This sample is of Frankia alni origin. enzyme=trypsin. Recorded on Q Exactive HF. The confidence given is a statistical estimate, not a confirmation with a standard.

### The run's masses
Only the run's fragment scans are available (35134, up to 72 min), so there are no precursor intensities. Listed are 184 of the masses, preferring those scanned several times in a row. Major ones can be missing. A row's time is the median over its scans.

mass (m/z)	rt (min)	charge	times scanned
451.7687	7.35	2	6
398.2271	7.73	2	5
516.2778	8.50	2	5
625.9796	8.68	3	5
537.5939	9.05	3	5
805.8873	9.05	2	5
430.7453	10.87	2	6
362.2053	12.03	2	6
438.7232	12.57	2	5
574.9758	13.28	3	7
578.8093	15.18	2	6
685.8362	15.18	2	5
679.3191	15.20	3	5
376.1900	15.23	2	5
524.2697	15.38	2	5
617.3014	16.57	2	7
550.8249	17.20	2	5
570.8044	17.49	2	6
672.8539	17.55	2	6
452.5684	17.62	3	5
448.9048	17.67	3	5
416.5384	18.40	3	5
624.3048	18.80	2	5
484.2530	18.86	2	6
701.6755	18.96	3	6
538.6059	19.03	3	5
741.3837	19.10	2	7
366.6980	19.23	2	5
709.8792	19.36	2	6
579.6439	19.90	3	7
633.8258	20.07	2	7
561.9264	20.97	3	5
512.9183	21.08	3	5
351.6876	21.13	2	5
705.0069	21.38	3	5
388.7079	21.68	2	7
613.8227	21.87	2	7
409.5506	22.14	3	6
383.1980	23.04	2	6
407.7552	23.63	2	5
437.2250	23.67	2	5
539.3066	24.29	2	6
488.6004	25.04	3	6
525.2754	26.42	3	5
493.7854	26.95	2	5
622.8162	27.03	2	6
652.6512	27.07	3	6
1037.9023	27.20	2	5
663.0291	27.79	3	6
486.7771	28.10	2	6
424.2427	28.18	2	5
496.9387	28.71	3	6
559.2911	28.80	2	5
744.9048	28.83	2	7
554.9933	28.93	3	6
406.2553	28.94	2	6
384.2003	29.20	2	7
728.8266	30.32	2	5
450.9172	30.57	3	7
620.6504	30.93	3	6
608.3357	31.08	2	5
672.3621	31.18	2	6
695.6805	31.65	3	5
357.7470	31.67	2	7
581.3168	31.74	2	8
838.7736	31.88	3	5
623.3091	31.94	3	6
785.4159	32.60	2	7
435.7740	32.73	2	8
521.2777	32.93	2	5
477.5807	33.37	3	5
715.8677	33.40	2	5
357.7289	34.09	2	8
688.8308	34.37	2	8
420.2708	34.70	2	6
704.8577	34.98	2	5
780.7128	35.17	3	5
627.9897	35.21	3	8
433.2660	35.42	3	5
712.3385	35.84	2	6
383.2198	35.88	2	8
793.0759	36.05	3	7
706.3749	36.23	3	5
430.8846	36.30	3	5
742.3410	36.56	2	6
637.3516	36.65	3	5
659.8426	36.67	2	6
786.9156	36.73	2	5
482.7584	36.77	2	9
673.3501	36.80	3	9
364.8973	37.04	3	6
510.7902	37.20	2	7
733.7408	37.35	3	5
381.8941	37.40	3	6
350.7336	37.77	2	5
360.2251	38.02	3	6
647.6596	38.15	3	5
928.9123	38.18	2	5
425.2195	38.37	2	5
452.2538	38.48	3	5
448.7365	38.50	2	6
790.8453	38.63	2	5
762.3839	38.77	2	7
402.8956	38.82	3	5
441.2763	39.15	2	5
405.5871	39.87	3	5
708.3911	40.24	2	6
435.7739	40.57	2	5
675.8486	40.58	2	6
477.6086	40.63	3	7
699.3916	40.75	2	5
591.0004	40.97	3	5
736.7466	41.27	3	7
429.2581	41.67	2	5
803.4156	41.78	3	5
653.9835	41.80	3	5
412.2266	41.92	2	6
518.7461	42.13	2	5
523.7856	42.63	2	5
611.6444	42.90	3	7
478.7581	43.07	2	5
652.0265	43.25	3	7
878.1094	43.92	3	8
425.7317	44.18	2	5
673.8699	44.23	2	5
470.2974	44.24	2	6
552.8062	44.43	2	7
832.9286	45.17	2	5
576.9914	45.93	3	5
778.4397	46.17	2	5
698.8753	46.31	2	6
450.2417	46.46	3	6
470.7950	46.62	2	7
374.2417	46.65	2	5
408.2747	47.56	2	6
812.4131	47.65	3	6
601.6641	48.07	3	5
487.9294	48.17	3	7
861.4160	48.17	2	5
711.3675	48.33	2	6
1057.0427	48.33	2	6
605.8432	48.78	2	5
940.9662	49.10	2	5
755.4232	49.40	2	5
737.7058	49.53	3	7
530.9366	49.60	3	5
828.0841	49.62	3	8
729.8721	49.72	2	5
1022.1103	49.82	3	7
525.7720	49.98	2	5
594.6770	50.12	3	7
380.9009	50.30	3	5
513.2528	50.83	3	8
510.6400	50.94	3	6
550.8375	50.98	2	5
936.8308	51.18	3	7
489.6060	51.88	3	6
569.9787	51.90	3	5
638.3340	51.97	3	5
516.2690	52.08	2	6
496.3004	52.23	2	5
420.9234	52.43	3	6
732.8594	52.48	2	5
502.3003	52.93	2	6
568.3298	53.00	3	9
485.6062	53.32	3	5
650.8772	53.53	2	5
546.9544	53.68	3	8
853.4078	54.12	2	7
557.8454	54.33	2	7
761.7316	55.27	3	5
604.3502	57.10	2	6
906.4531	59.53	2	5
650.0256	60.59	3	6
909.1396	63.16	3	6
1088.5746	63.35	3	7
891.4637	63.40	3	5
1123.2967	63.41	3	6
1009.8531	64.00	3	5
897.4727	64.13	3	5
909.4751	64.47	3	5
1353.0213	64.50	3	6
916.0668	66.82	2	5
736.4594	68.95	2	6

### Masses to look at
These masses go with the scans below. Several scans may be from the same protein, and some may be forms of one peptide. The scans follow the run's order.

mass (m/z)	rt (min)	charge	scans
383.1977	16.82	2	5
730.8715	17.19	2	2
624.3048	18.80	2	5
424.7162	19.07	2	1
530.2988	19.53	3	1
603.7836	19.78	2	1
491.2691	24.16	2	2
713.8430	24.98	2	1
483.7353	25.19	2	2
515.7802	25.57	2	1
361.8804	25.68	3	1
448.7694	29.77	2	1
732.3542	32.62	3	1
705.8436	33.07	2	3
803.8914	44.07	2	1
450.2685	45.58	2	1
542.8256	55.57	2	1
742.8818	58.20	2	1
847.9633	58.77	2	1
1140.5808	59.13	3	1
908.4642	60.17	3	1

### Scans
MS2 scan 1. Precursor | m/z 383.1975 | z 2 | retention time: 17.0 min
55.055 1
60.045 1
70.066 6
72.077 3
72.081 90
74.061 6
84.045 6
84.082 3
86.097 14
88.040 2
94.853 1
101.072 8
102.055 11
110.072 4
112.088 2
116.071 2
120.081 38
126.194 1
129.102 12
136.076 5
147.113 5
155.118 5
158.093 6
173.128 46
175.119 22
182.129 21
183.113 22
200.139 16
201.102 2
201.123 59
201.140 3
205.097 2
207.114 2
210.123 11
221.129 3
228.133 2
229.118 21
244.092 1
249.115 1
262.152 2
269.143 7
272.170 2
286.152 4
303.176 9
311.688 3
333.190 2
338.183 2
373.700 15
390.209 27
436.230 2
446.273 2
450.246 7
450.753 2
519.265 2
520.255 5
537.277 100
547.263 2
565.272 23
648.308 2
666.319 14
Annotated peaks: -
Assignment: not identified

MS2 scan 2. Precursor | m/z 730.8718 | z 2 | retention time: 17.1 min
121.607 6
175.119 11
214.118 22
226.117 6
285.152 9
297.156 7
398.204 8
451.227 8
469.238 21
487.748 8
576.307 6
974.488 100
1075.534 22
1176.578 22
Annotated peaks: 175.119 y1 +R, 576.307 y6, 974.488 y10, 487.748 y10++, 1075.534 y11 +T, 1176.578 y12 +T, 214.118 b3 +AAA, 285.152 b4 +A, 469.238 b6-H2O
Assignment: AAAATTPTAEGATATR
Conf.: 90%
Source protein: Transcription termination factor Rho (rho, Q0RD98)

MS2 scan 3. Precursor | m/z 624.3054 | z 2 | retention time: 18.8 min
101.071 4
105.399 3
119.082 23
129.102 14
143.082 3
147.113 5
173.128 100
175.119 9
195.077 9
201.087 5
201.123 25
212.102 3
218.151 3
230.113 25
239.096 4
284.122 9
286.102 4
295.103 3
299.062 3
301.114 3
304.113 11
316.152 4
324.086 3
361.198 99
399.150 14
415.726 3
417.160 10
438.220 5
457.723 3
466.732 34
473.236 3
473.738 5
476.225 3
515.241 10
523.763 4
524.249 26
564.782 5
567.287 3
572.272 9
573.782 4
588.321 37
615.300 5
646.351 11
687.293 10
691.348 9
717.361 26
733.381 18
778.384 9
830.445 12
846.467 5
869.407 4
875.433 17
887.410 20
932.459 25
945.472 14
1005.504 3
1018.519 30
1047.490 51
Annotated peaks: -
Assignment: not identified

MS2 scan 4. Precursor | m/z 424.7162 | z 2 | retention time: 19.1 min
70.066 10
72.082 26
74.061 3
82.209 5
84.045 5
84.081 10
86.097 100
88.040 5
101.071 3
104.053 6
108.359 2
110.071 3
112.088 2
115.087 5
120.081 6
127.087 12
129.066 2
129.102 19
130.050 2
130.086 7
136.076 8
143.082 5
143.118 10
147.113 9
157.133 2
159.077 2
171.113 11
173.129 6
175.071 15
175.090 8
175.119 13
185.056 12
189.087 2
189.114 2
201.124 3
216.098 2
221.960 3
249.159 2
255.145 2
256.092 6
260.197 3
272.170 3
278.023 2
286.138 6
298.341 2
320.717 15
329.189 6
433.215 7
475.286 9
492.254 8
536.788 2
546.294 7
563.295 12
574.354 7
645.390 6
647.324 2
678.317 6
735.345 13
Annotated peaks: 175.119 y1 +R, 272.170 y2 +P, 329.189 y3 +G, 492.254 y4 +Y, 563.295 y5 +A, 678.317 y6 +D, 735.345 y7 +G, 171.113 b2 +IG, 286.138 b3 +D, 255.145 y2-NH3, 143.118 a2, 70.066 imm(P), 86.097 imm(L/I), 88.040 imm(D), 112.088 imm(R-NH3), 136.076 imm(Y)
Assignment: IGDAYGPR
Conf.: 99%
Source protein: NAD-dependent epimerase/dehydratase domain-containing protein (FRAAL6652, Q0RBB1)

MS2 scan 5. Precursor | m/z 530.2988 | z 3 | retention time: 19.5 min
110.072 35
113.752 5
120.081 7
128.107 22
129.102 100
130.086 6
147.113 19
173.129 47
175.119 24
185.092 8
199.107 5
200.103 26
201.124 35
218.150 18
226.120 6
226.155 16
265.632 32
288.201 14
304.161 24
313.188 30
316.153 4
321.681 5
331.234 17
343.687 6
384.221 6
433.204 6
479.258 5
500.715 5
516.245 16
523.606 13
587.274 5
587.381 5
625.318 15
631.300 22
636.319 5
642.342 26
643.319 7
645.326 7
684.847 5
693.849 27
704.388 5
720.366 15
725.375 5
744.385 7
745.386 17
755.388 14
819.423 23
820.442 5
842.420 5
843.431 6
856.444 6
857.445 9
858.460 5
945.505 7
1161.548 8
Annotated peaks: -
Assignment: no reliable match

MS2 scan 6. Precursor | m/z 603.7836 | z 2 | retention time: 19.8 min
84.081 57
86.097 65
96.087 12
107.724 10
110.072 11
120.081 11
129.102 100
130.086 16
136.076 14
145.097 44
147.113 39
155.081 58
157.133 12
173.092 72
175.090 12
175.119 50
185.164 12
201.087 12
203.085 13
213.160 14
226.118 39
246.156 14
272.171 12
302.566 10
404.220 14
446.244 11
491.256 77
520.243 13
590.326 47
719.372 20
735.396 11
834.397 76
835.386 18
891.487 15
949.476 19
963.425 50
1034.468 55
Annotated peaks: 175.119 y1 +R, 246.156 y2 +A, 404.220 y4 +SA, 491.256 y5 +S, 590.326 y6 +V, 719.372 y7 +E, 834.397 y8 +D, 963.425 y9 +E, 1034.468 y10 +A, 173.092 b2 +AT, 155.081 b2-H2O, 226.118 b3-H2O, 145.097 a2, 201.087 int(AE)
Assignment: ATAEDEVSSAAR
Conf.: 99%
Source protein: Methyltransferase (FRAAL4035, Q0RIJ1)

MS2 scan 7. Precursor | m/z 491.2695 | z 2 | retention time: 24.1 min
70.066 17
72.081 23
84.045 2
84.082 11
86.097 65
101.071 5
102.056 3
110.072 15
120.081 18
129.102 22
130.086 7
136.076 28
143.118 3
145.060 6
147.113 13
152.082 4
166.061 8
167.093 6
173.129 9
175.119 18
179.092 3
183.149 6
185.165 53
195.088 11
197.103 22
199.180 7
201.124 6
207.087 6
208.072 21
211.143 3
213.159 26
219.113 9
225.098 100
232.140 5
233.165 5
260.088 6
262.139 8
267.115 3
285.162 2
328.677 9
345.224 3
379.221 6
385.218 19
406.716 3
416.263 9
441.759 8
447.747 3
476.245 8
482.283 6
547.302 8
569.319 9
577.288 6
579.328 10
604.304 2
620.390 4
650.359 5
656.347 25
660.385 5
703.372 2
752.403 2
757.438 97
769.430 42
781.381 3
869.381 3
Annotated peaks: 175.119 y1 +R, 345.224 y3 +GL, 416.263 y4 +A, 547.302 y5 +M, 660.385 y6 +L, 757.438 y7 +P, 379.221 y7++, 447.747 y8++ +H, 225.098 b2 +SH, 207.087 b2-H2O, 197.103 a2, 183.149 int(PL-CO), 211.143 int(PL), 70.066 imm(P), 86.097 imm(L/I), 110.072 imm(H)
Assignment: SHPLMAGLR
Conf.: 98%
Source protein: Coenzyme F420-dependent N(5), N(10)-methylenetetrahydromethanopterin reductase (FRAAL3374, Q0RKE0)

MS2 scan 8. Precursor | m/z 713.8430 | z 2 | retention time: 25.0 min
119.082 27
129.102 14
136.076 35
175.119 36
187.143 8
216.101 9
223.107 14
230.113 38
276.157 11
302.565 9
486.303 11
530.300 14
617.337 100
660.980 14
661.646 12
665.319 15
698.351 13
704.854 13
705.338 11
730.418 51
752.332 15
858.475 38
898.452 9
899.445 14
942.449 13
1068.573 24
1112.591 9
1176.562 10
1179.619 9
Annotated peaks: 175.119 y1 +R, 530.300 y4 +NQL, 617.337 y5 +S, 730.418 y6 +I, 858.475 y7 +Q, 1176.562 y10 +GNM[Oxidation], 223.107 a2, 705.338 precursor-NH3++, 136.076 imm(Y)
Assignment: YSGNM[Oxidation]QISNQLR
Conf.: 99%
Source protein: Secreted protein (FRAAL6541, Q0RBM0)

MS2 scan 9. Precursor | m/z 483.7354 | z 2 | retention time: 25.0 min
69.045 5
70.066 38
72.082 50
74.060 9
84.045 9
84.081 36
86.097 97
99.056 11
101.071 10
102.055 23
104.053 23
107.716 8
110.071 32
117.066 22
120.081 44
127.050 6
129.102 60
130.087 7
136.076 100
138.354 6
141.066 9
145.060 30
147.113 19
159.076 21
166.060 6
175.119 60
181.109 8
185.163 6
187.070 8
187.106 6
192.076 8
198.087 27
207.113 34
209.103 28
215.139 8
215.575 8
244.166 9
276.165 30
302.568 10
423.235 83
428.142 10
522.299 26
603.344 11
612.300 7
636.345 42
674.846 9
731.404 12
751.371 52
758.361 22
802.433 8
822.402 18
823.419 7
Annotated peaks: 175.119 y1 +R, 276.165 y2 +T, 423.235 y3 +F, 522.299 y4 +V, 636.345 y5 +N, 751.371 y6 +D, 822.402 y7 +A, 145.060 b2 +GS, 127.050 b2-H2O, 198.087 b3-H2O, 428.142 b5-NH3, 117.066 a2, 141.066 int(SA-H2O), 159.076 int(SA), 187.070 int(AD), 72.082 imm(V), 74.060 imm(T), 120.081 imm(F)
Assignment: GSADNVFTR
Conf.: 99%
Source protein: Coenzyme F420-dependent N(5), N(10)-methylenetetrahydromethanopterin reductase (FRAAL3374, Q0RKE0)

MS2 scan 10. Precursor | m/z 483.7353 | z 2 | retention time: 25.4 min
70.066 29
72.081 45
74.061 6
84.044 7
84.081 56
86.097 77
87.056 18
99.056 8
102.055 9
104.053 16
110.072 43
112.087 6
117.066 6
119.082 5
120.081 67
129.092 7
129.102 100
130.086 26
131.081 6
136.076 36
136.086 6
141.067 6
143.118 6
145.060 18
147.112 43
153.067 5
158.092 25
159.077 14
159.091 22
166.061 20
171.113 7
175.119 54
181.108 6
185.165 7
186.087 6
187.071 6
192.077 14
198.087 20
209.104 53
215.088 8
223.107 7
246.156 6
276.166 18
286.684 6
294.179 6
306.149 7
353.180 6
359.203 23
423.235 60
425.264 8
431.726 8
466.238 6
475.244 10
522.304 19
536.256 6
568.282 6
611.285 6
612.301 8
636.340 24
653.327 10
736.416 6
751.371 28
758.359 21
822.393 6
The same precursor as scan 9 and at about the same time. Shared peaks include scan 9's b2, y1, y2, y3, y4, y5 and y6.
Annotated peaks: 175.119 y1 +R, 276.166 y2 +T, 423.235 y3 +F, 522.304 y4 +V, 636.340 y5 +N, 751.371 y6 +D, 145.060 b2 +GS, 158.092 y1-NH3, 198.087 b3-H2O, 117.066 a2, 72.081 imm(V), 74.061 imm(T), 87.056 imm(N), 112.087 imm(R-NH3), 120.081 imm(F)
Assignment: GSADNVFTR
Conf.: 99%
Source protein: Coenzyme F420-dependent N(5), N(10)-methylenetetrahydromethanopterin reductase (FRAAL3374, Q0RKE0)

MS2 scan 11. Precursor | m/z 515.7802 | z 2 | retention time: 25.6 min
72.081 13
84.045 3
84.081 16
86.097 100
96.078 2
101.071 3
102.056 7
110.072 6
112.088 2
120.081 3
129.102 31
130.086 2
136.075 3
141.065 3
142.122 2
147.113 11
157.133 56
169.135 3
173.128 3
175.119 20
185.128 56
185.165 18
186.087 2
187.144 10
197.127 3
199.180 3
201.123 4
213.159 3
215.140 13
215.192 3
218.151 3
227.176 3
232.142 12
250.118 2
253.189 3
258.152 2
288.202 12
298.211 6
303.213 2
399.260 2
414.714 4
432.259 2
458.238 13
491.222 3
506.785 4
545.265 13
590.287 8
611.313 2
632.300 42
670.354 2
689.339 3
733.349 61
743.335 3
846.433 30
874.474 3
Annotated peaks: 175.119 y1 +R, 232.142 y2 +G, 458.238 y4 +PE, 545.265 y5 +S, 632.300 y6 +S, 733.349 y7 +T, 846.433 y8 +L, 185.128 b2 +AL, 298.211 b3 +L, 399.260 b4 +T, 414.714 y8-H2O++, 157.133 a2, 187.144 int(LT-CO), 197.127 int(LT-H2O), 199.180 int(LL-CO), 215.140 int(LT), 227.176 int(LL), 84.045 imm(E-H2O), 86.097 imm(L/I), 102.056 imm(E), 112.088 imm(R-NH3)
Assignment: ALLTSSPEGR
Conf.: 99%
Source protein: Methyltransferase (FRAAL4035, Q0RIJ1)

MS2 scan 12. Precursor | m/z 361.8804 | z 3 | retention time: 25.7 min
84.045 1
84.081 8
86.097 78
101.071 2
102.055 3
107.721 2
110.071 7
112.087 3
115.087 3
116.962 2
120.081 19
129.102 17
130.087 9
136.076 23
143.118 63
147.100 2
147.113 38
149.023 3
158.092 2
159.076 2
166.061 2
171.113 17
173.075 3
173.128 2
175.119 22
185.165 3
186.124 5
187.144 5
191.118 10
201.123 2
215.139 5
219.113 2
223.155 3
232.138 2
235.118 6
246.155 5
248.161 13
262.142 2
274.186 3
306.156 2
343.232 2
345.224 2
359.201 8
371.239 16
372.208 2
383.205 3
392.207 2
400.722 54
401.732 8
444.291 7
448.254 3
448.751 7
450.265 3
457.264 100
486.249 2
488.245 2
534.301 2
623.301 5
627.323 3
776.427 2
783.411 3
Annotated peaks: 175.119 y1 +R, 359.201 y3 +PS, 488.245 y4 +E, 372.208 y6++ +VR, 400.722 y7++ +G, 457.264 y8++ +L, 171.113 b2 +GL, 158.092 y1-NH3, 627.323 y5-NH3, 783.411 y7-NH3, 392.207 y7-NH3++, 448.254 y8-H2O++, 448.751 y8-NH3++, 143.118 a2, 383.205 int(REP), 84.045 imm(E-H2O), 86.097 imm(L/I), 102.055 imm(E), 112.087 imm(R-NH3)
Assignment: GLLGVREPSR
Conf.: 99%
Source protein: NAD-dependent epimerase/dehydratase domain-containing protein (FRAAL6652, Q0RBB1)

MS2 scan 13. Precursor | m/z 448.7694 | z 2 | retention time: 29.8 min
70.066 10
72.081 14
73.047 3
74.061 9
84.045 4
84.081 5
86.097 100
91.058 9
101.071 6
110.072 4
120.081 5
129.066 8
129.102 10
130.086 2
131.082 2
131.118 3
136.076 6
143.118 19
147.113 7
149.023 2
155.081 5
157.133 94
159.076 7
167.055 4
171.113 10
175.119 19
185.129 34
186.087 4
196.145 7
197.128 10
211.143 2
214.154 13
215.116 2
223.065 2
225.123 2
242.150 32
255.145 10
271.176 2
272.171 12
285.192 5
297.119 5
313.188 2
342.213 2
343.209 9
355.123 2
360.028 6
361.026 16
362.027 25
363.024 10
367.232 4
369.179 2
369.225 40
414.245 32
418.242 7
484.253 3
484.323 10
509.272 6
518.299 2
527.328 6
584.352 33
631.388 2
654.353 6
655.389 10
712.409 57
Annotated peaks: 175.119 y1 +R, 272.171 y2 +P, 343.209 y3 +A, 414.245 y4 +A, 527.328 y5 +L, 584.352 y6 +G, 655.389 y7 +A, 712.409 y8 +G, 185.129 b2 +AL, 242.150 b3 +G, 313.188 b4 +A, 255.145 y2-NH3, 157.133 a2, 214.154 a3, 285.192 a4, 101.071 int(GA-CO), 129.066 int(GA), 143.118 int(LG-CO), 171.113 int(LG), 186.087 int(GAG), 70.066 imm(P), 86.097 imm(L/I)
Assignment: ALGAGLAAPR
Conf.: 99%
Source protein: NAD-dependent epimerase/dehydratase domain-containing protein (FRAAL6652, Q0RBB1)

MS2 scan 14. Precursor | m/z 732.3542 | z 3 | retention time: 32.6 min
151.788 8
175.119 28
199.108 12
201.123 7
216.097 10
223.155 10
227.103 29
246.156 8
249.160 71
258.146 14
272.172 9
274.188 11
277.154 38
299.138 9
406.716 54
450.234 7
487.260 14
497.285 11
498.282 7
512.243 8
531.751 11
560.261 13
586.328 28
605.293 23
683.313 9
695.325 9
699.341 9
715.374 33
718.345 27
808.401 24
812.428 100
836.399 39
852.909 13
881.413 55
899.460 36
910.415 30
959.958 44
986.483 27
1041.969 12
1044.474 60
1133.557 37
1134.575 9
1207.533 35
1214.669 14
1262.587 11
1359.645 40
Annotated peaks: 175.119 y1 +R, 272.172 y2 +P, 487.260 y4 +TN, 586.328 y5 +V, 715.374 y6 +E, 812.428 y7 +P, 406.716 y7++, 899.460 y8 +S, 450.234 y8++, 986.483 y9 +S, 1133.557 y10 +F, 1262.587 y11 +E, 1359.645 y12 +P, 852.909 y15++ +HAH, 910.415 y16++ +D, 959.958 y17++ +V, 277.154 b2 +LY, 699.341 b6, 836.399 b7 +H, 531.751 b9++ +PE, 605.293 b10++ +F, 1044.474 b9-H2O, 683.313 b12-H2O++, 249.160 a2, 199.108 int(PE-CO), 201.123 int(VT), 216.097 int(TN), 227.103 int(PE)
Assignment: LYVDHAHPEFSSPEVTNPR
Conf.: 99%
Source protein: Proteasome accessory factor PafA2 (FRAAL2870, Q0RLU0)

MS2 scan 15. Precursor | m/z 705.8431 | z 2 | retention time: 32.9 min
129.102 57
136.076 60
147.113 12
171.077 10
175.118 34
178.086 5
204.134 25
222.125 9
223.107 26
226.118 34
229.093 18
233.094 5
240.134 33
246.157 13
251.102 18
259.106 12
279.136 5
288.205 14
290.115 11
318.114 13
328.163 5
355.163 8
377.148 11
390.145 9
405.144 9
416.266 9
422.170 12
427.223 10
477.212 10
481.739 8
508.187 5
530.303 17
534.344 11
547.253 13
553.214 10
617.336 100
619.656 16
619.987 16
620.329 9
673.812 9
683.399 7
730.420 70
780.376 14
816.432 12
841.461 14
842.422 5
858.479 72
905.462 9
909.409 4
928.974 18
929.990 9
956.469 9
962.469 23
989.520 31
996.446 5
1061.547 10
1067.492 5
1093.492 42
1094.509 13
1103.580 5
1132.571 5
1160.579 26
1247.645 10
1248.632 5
Against scan 8, the neutral mass is about 16.00 Da lighter. Recurring here: that scan's y1, y4, y5, y6 and y7. Shifted by that mass: that scan's y10 to 1160.579.
Annotated peaks: 175.118 y1 +R, 288.205 y2 +L, 416.266 y3 +Q, 530.303 y4 +N, 617.336 y5 +S, 730.420 y6 +I, 858.479 y7 +Q, 989.520 y8 +M, 1103.580 y9 +N, 1160.579 y10 +G, 251.102 b2 +YS, 422.170 b4 +GN, 553.214 b5 +M, 841.461 y7-NH3, 233.094 b2-H2O, 290.115 b3-H2O, 405.144 b4-NH3, 223.107 a2, 259.106 int(SGN), 390.145 int(SGNM), 136.076 imm(Y)
Assignment: YSGNMQISNQLR
Conf.: 99%
Source protein: Secreted protein (FRAAL6541, Q0RBM0)

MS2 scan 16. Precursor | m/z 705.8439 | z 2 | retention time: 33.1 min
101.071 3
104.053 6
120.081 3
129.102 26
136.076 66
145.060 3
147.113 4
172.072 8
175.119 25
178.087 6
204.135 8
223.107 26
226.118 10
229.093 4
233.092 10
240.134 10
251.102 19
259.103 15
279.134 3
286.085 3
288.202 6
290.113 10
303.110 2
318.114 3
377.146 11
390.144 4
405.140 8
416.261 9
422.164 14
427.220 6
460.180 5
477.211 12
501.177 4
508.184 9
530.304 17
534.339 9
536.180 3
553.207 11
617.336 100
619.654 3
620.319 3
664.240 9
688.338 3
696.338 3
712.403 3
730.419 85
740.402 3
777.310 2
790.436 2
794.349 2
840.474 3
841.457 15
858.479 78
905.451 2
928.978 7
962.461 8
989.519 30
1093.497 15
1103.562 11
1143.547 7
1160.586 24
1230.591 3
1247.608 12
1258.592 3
Same precursor as scan 15 and at about the same time. Recurring here: that scan's y3, y4, y5, y6, y7, y8, y9 and y10.
Annotated peaks: 175.119 y1 +R, 288.202 y2 +L, 416.261 y3 +Q, 530.304 y4 +N, 617.336 y5 +S, 730.419 y6 +I, 858.479 y7 +Q, 989.519 y8 +M, 1103.562 y9 +N, 1160.586 y10 +G, 1247.608 y11 +S, 251.102 b2 +YS, 422.164 b4 +GN, 553.207 b5 +M, 794.349 b7 +QI, 712.403 y6-H2O, 840.474 y7-H2O, 841.457 y7-NH3, 1143.547 y10-NH3, 1230.591 y11-NH3, 233.092 b2-H2O, 290.113 b3-H2O, 405.140 b4-NH3, 536.180 b5-NH3, 664.240 b6-NH3, 223.107 a2, 145.060 int(SG), 172.072 int(GN), 259.103 int(SGN), 303.110 int(GNM), 390.144 int(SGNM), 101.071 imm(Q), 104.053 imm(M), 136.076 imm(Y)
Assignment: YSGNMQISNQLR
Conf.: 99%
Source protein: Secreted protein (FRAAL6541, Q0RBM0)

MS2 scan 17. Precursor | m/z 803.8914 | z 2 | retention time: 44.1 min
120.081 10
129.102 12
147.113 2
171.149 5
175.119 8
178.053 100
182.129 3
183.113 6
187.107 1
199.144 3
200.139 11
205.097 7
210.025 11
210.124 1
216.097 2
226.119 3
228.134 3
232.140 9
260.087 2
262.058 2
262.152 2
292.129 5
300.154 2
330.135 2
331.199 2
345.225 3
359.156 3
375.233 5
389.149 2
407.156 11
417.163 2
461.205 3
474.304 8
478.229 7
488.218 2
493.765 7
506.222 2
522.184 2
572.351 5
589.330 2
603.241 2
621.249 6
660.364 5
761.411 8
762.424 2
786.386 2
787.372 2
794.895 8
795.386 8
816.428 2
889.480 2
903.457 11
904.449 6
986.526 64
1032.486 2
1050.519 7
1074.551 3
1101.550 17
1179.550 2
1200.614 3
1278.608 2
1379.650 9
Annotated peaks: 175.119 y1 +R, 262.152 y2 +S, 375.233 y3 +L, 474.304 y4 +V, 589.330 y5 +D, 660.364 y6 +A, 761.411 y7 +T, 889.480 y8 +Q, 986.526 y9 +P, 493.765 y9++, 1101.550 y10 +D, 1200.614 y11 +V, 205.097 b2 +FG, 292.129 b3 +S, 407.156 b4 +D, 506.222 b5 +V, 621.249 b6 +D, 389.149 b4-H2O, 488.218 b5-H2O, 603.241 b6-H2O, 478.229 a5, 226.119 int(PQ), 260.087 int(GSD), 359.156 int(GSDV), 417.163 int(SDVD), 120.081 imm(F)
Assignment: FGSDVDPQTADVLSR
Conf.: 99%
Source protein: Proteasome accessory factor PafA2 (FRAAL2870, Q0RLU0)

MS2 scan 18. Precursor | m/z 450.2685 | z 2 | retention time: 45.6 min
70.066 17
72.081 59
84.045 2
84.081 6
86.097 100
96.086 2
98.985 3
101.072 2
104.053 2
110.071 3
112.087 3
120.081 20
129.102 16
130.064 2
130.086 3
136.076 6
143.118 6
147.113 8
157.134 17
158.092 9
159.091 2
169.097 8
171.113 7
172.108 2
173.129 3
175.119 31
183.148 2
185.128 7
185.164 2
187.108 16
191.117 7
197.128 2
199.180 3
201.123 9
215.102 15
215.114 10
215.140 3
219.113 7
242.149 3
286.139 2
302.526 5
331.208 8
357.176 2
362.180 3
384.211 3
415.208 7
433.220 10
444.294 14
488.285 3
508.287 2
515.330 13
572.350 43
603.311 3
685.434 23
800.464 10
Annotated peaks: 175.119 y1 +R, 331.208 y3 +GV, 444.294 y4 +L, 515.330 y5 +A, 572.350 y6 +G, 685.434 y7 +L, 800.464 y8 +D, 215.102 b2 +VD, 158.092 y1-NH3, 187.108 a2, 143.118 int(LG-CO), 157.134 int(AL-CO), 171.113 int(LG), 185.128 int(AL), 242.149 int(LGA), 286.139 int(DLG), 357.176 int(DLGA), 72.081 imm(V), 86.097 imm(L/I), 112.087 imm(R-NH3)
Assignment: VDLGALGVR
Conf.: 99%
Source protein: NAD-dependent epimerase/dehydratase domain-containing protein (FRAAL6652, Q0RBB1)

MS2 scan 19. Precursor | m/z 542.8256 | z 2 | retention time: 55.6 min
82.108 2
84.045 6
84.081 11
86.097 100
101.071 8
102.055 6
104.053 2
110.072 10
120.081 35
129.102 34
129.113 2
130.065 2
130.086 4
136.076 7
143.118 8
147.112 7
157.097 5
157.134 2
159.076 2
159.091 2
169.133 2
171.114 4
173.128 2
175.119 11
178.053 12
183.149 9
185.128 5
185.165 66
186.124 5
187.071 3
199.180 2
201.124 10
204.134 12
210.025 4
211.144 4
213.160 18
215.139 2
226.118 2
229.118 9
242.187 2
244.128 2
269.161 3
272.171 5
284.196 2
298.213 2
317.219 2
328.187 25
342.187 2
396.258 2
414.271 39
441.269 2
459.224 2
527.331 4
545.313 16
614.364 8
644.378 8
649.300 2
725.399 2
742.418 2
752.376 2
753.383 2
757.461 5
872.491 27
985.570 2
Annotated peaks: 147.112 y1 +K, 204.134 y2 +G, 317.219 y3 +I, 414.271 y4 +P, 545.313 y5 +M, 644.378 y6 +V, 757.461 y7 +L, 872.491 y8 +D, 985.570 y9 +I, 213.160 b2 +VI, 328.187 b3 +D, 441.269 b4 +L, 129.102 y1-H2O, 130.086 y1-NH3, 186.124 y2-H2O, 396.258 y4-H2O, 185.165 a2, 143.118 int(IG-CO), 171.114 int(IG), 183.149 int(PI-CO), 201.124 int(ID-CO), 211.144 int(PI), 229.118 int(ID), 342.187 int(MPI), 459.224 int(DLVM), 84.081 imm(K-NH3), 86.097 imm(L/I), 104.053 imm(M)
Assignment: VIDLVMPIGK
Conf.: 99%
Source protein: Transcription termination factor Rho (rho, Q0RD98)

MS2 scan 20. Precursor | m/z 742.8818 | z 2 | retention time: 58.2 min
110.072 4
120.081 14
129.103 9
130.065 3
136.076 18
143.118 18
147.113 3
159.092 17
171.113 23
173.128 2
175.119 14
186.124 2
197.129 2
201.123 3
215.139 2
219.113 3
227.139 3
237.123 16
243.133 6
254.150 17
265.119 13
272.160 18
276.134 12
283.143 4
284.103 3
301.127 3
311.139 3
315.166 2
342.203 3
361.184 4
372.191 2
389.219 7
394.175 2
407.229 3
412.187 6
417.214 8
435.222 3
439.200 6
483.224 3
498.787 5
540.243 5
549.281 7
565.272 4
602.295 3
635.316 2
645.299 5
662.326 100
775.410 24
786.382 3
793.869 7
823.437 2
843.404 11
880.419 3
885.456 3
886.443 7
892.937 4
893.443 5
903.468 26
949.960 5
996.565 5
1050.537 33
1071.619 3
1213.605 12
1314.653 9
Annotated peaks: 175.119 y1 +R, 361.184 y3 +GE, 565.272 y5 +GF, 662.326 y6 +P, 775.410 y7 +I, 903.468 y8 +Q, 1050.537 y9 +F, 1213.605 y10 +Y, 1314.653 y11 +T, 171.113 b2 +AV, 272.160 b3 +T, 435.222 b4 +Y, 823.437 b7 +FQI, 645.299 y6-NH3, 885.456 y8-H2O, 886.443 y8-NH3, 254.150 b3-H2O, 417.214 b4-H2O, 143.118 a2, 407.229 a4, 173.128 int(VT-CO), 201.123 int(VT), 237.123 int(TY-CO), 265.119 int(TY), 276.134 int(FQ), 283.143 int(YF-CO), 311.139 int(YF), 389.219 int(FQI), 394.175 int(TYF-H2O), 412.187 int(TYF), 439.200 int(YFQ), 540.243 int(TYFQ), 120.081 imm(F), 136.076 imm(Y)
Assignment: AVTYFQIPGFGER
Conf.: 99%
Source protein: Coenzyme F420-dependent N(5), N(10)-methylenetetrahydromethanopterin reductase (FRAAL3374, Q0RKE0)

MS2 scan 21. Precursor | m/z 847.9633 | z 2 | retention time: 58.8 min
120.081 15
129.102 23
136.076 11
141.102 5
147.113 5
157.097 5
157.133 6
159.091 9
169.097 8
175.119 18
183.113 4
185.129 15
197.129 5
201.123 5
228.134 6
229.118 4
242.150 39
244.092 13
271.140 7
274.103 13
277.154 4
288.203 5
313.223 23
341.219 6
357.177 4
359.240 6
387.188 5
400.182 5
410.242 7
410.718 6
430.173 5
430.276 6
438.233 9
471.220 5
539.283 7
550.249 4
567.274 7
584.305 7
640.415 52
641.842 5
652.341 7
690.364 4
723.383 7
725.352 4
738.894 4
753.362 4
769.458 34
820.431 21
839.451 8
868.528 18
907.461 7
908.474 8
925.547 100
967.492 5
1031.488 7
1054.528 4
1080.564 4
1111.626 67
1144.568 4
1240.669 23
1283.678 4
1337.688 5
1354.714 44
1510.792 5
Annotated peaks: 175.119 y1 +R, 288.203 y2 +L, 359.240 y3 +A, 430.276 y4 +A, 640.415 y6 +PL, 769.458 y7 +E, 868.528 y8 +V, 925.547 y9 +G, 1111.626 y10 +W, 1240.669 y11 +E, 1354.714 y12 +N, 1510.792 y14 +GV, 185.129 b2 +LA, 242.150 b3 +G, 341.219 b4 +V, 584.305 b6 +NE, 1337.688 y12-NH3, 438.233 b5-NH3, 567.274 b6-NH3, 753.362 b7-NH3, 157.133 a2, 313.223 a4, 839.451 precursor-NH3++, 129.102 int(GV-CO), 157.097 int(GV), 201.123 int(VE-CO), 228.134 int(AGV), 229.118 int(VE), 244.092 int(NE), 271.140 int(GVN), 400.182 int(GVNE), 430.173 int(NEW), 159.091 imm(W)
Assignment: LAGVNEWGVEPLAALR
Conf.: 99%
Source protein: Coenzyme F420-dependent N(5), N(10)-methylenetetrahydromethanopterin reductase (FRAAL3374, Q0RKE0)

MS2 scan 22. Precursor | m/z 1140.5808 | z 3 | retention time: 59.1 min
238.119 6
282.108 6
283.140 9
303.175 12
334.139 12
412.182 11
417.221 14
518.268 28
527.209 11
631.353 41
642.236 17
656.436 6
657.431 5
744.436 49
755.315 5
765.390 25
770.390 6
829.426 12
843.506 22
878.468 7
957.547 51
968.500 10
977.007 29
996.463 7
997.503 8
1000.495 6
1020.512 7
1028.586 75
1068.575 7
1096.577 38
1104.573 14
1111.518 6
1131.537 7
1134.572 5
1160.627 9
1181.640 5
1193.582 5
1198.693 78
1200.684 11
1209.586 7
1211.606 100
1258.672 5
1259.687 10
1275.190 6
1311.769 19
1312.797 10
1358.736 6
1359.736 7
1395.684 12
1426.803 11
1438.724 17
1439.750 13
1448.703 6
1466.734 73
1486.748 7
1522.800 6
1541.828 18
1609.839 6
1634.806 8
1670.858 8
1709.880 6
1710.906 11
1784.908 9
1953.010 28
Annotated peaks: 303.175 y3 +GAR, 417.221 y4 +N, 518.268 y5 +T, 631.353 y6 +L, 744.436 y7 +I, 843.506 y8 +V, 957.547 y9 +N, 1028.586 y10 +A, 1198.693 y12 +GL, 1311.769 y13 +L, 1426.803 y14 +D, 1541.828 y15 +D, 1670.858 y16 +E, 1784.908 y17 +N, 1953.010 y19 +PA, 977.007 y19++, 1104.573 y22++ +PSA, 1486.748 y29++, 334.139 b3 +GFE, 829.426 b7, 997.503 b9 +PA, 1096.577 b10 +V, 1211.606 b11 +D, 1395.684 b13 +PS, 1466.734 b14 +A, 1634.806 b16 +PA, 968.500 y19-NH3++, 1193.582 b11-H2O, 1448.703 b14-H2O, 1438.724 a14, 1134.572 precursor-NH3+++, 283.140 int(PAN), 412.182 int(PANE), 527.209 int(PANED), 642.236 int(PANEDD)
Assignment: GFELPREPAVDPSAPANEDDLGLANVILTNGAR as its M+1 isotope
Conf.: 99%
Source protein: Proteasome accessory factor PafA2 (FRAAL2870, Q0RLU0)

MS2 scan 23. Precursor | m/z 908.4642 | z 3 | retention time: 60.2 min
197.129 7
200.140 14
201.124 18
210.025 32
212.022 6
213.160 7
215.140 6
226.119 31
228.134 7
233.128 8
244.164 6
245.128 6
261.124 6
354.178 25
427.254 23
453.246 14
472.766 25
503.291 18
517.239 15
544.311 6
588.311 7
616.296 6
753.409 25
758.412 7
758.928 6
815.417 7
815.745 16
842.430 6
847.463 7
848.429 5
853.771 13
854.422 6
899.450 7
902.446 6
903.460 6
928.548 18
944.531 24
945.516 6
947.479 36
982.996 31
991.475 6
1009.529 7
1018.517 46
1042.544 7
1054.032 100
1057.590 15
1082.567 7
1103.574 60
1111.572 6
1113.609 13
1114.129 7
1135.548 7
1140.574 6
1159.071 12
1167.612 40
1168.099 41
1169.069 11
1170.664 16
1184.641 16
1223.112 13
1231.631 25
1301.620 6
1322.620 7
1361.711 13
Annotated peaks: 503.291 y4, 944.531 y8, 472.766 y8++, 753.409 y13++, 947.479 y16++ +SWD, 982.996 y17++ +A, 1018.517 y18++ +A, 1054.032 y19++ +A, 1103.574 y20++ +V, 1167.612 y21++ +Q, 1231.631 y22++ +Q, 853.771 y23+++ +P, 261.124 b2 +YP, 517.239 b4 +QQ, 1042.544 y9-NH3, 1159.071 y21-NH3++, 1223.112 y22-NH3++, 233.128 a2, 902.446 precursor-NH3+++, 200.140 int(QV-CO), 201.124 int(SL), 213.160 int(VI), 226.119 int(PQ), 228.134 int(QV), 354.178 int(PQQ), 453.246 int(PQQV)
Assignment: YPQQVAAASWDSVIFDIGRDSLQR as its M+1 isotope
Conf.: 90%
Source protein: Proteasome accessory factor PafA2 (FRAAL2870, Q0RLU0)

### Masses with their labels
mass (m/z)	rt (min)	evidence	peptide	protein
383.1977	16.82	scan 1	no label	-
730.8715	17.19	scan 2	AAAATTPTAEGATATR	rho
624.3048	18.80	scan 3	no label	-
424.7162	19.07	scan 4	IGDAYGPR	NAD-dependent epimerase/dehydratase domain-containing protein (Q0RBB1)
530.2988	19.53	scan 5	no label	-
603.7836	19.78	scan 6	ATAEDEVSSAAR	Methyltransferase (Q0RIJ1)
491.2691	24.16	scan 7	SHPLMAGLR	Coenzyme F420-dependent N(5), N(10)-methylenetetrahydromethanopterin reductase (Q0RKE0)
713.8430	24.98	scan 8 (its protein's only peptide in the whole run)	YSGNM[Oxidation]QISNQLR	Secreted protein (Q0RBM0) (rests on one peptide)
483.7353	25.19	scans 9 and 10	GSADNVFTR	Coenzyme F420-dependent N(5), N(10)-methylenetetrahydromethanopterin reductase (Q0RKE0)
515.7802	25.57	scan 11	ALLTSSPEGR	Methyltransferase (Q0RIJ1)
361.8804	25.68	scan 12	GLLGVREPSR	NAD-dependent epimerase/dehydratase domain-containing protein (Q0RBB1)
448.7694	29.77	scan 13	ALGAGLAAPR	NAD-dependent epimerase/dehydratase domain-containing protein (Q0RBB1)
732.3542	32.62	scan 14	LYVDHAHPEFSSPEVTNPR	Proteasome accessory factor PafA2 (Q0RLU0)
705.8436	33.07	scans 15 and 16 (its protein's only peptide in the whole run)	YSGNMQISNQLR	Secreted protein (Q0RBM0) (rests on one peptide)
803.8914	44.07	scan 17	FGSDVDPQTADVLSR	Proteasome accessory factor PafA2 (Q0RLU0)
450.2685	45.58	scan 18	VDLGALGVR	NAD-dependent epimerase/dehydratase domain-containing protein (Q0RBB1)
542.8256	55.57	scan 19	VIDLVMPIGK	rho
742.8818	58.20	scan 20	AVTYFQIPGFGER	Coenzyme F420-dependent N(5), N(10)-methylenetetrahydromethanopterin reductase (Q0RKE0)
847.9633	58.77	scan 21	LAGVNEWGVEPLAALR	Coenzyme F420-dependent N(5), N(10)-methylenetetrahydromethanopterin reductase (Q0RKE0)
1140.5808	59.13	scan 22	GFELPREPAVDPSAPANEDDLGLANVILTNGAR as its M+1 isotope	Proteasome accessory factor PafA2 (Q0RLU0)
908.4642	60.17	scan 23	YPQQVAAASWDSVIFDIGRDSLQR as its M+1 isotope	Proteasome accessory factor PafA2 (Q0RLU0)

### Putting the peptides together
- Scans 2 and 19: 2 peptides of Transcription termination factor Rho (rho, Q0RD98). These scans cover residues 50-65 and 528-537 of its 791 residues.
- Scans 4, 12, 13 and 18: 4 peptides of NAD-dependent epimerase/dehydratase domain-containing protein (FRAAL6652, Q0RBB1). These scans cover residues 185-192, 292-301, 380-388 and 428-437 of its 439 residues.
- Scans 6 and 11: 2 peptides of Methyltransferase (FRAAL4035, Q0RIJ1). These scans cover residues 2-13 and 132-141 of its 285 residues.
- Scans 7, 9, 10, 20 and 21: 4 peptides of Coenzyme F420-dependent N(5), N(10)-methylenetetrahydromethanopterin reductase (FRAAL3374, Q0RKE0). These scans cover residues 249-295 of its 365 residues.
- Scans 14, 17, 22 and 23: 4 peptides of Proteasome accessory factor PafA2 (FRAAL2870, Q0RLU0). These scans cover residues 48-99, 318-332 and 434-457 of its 491 residues.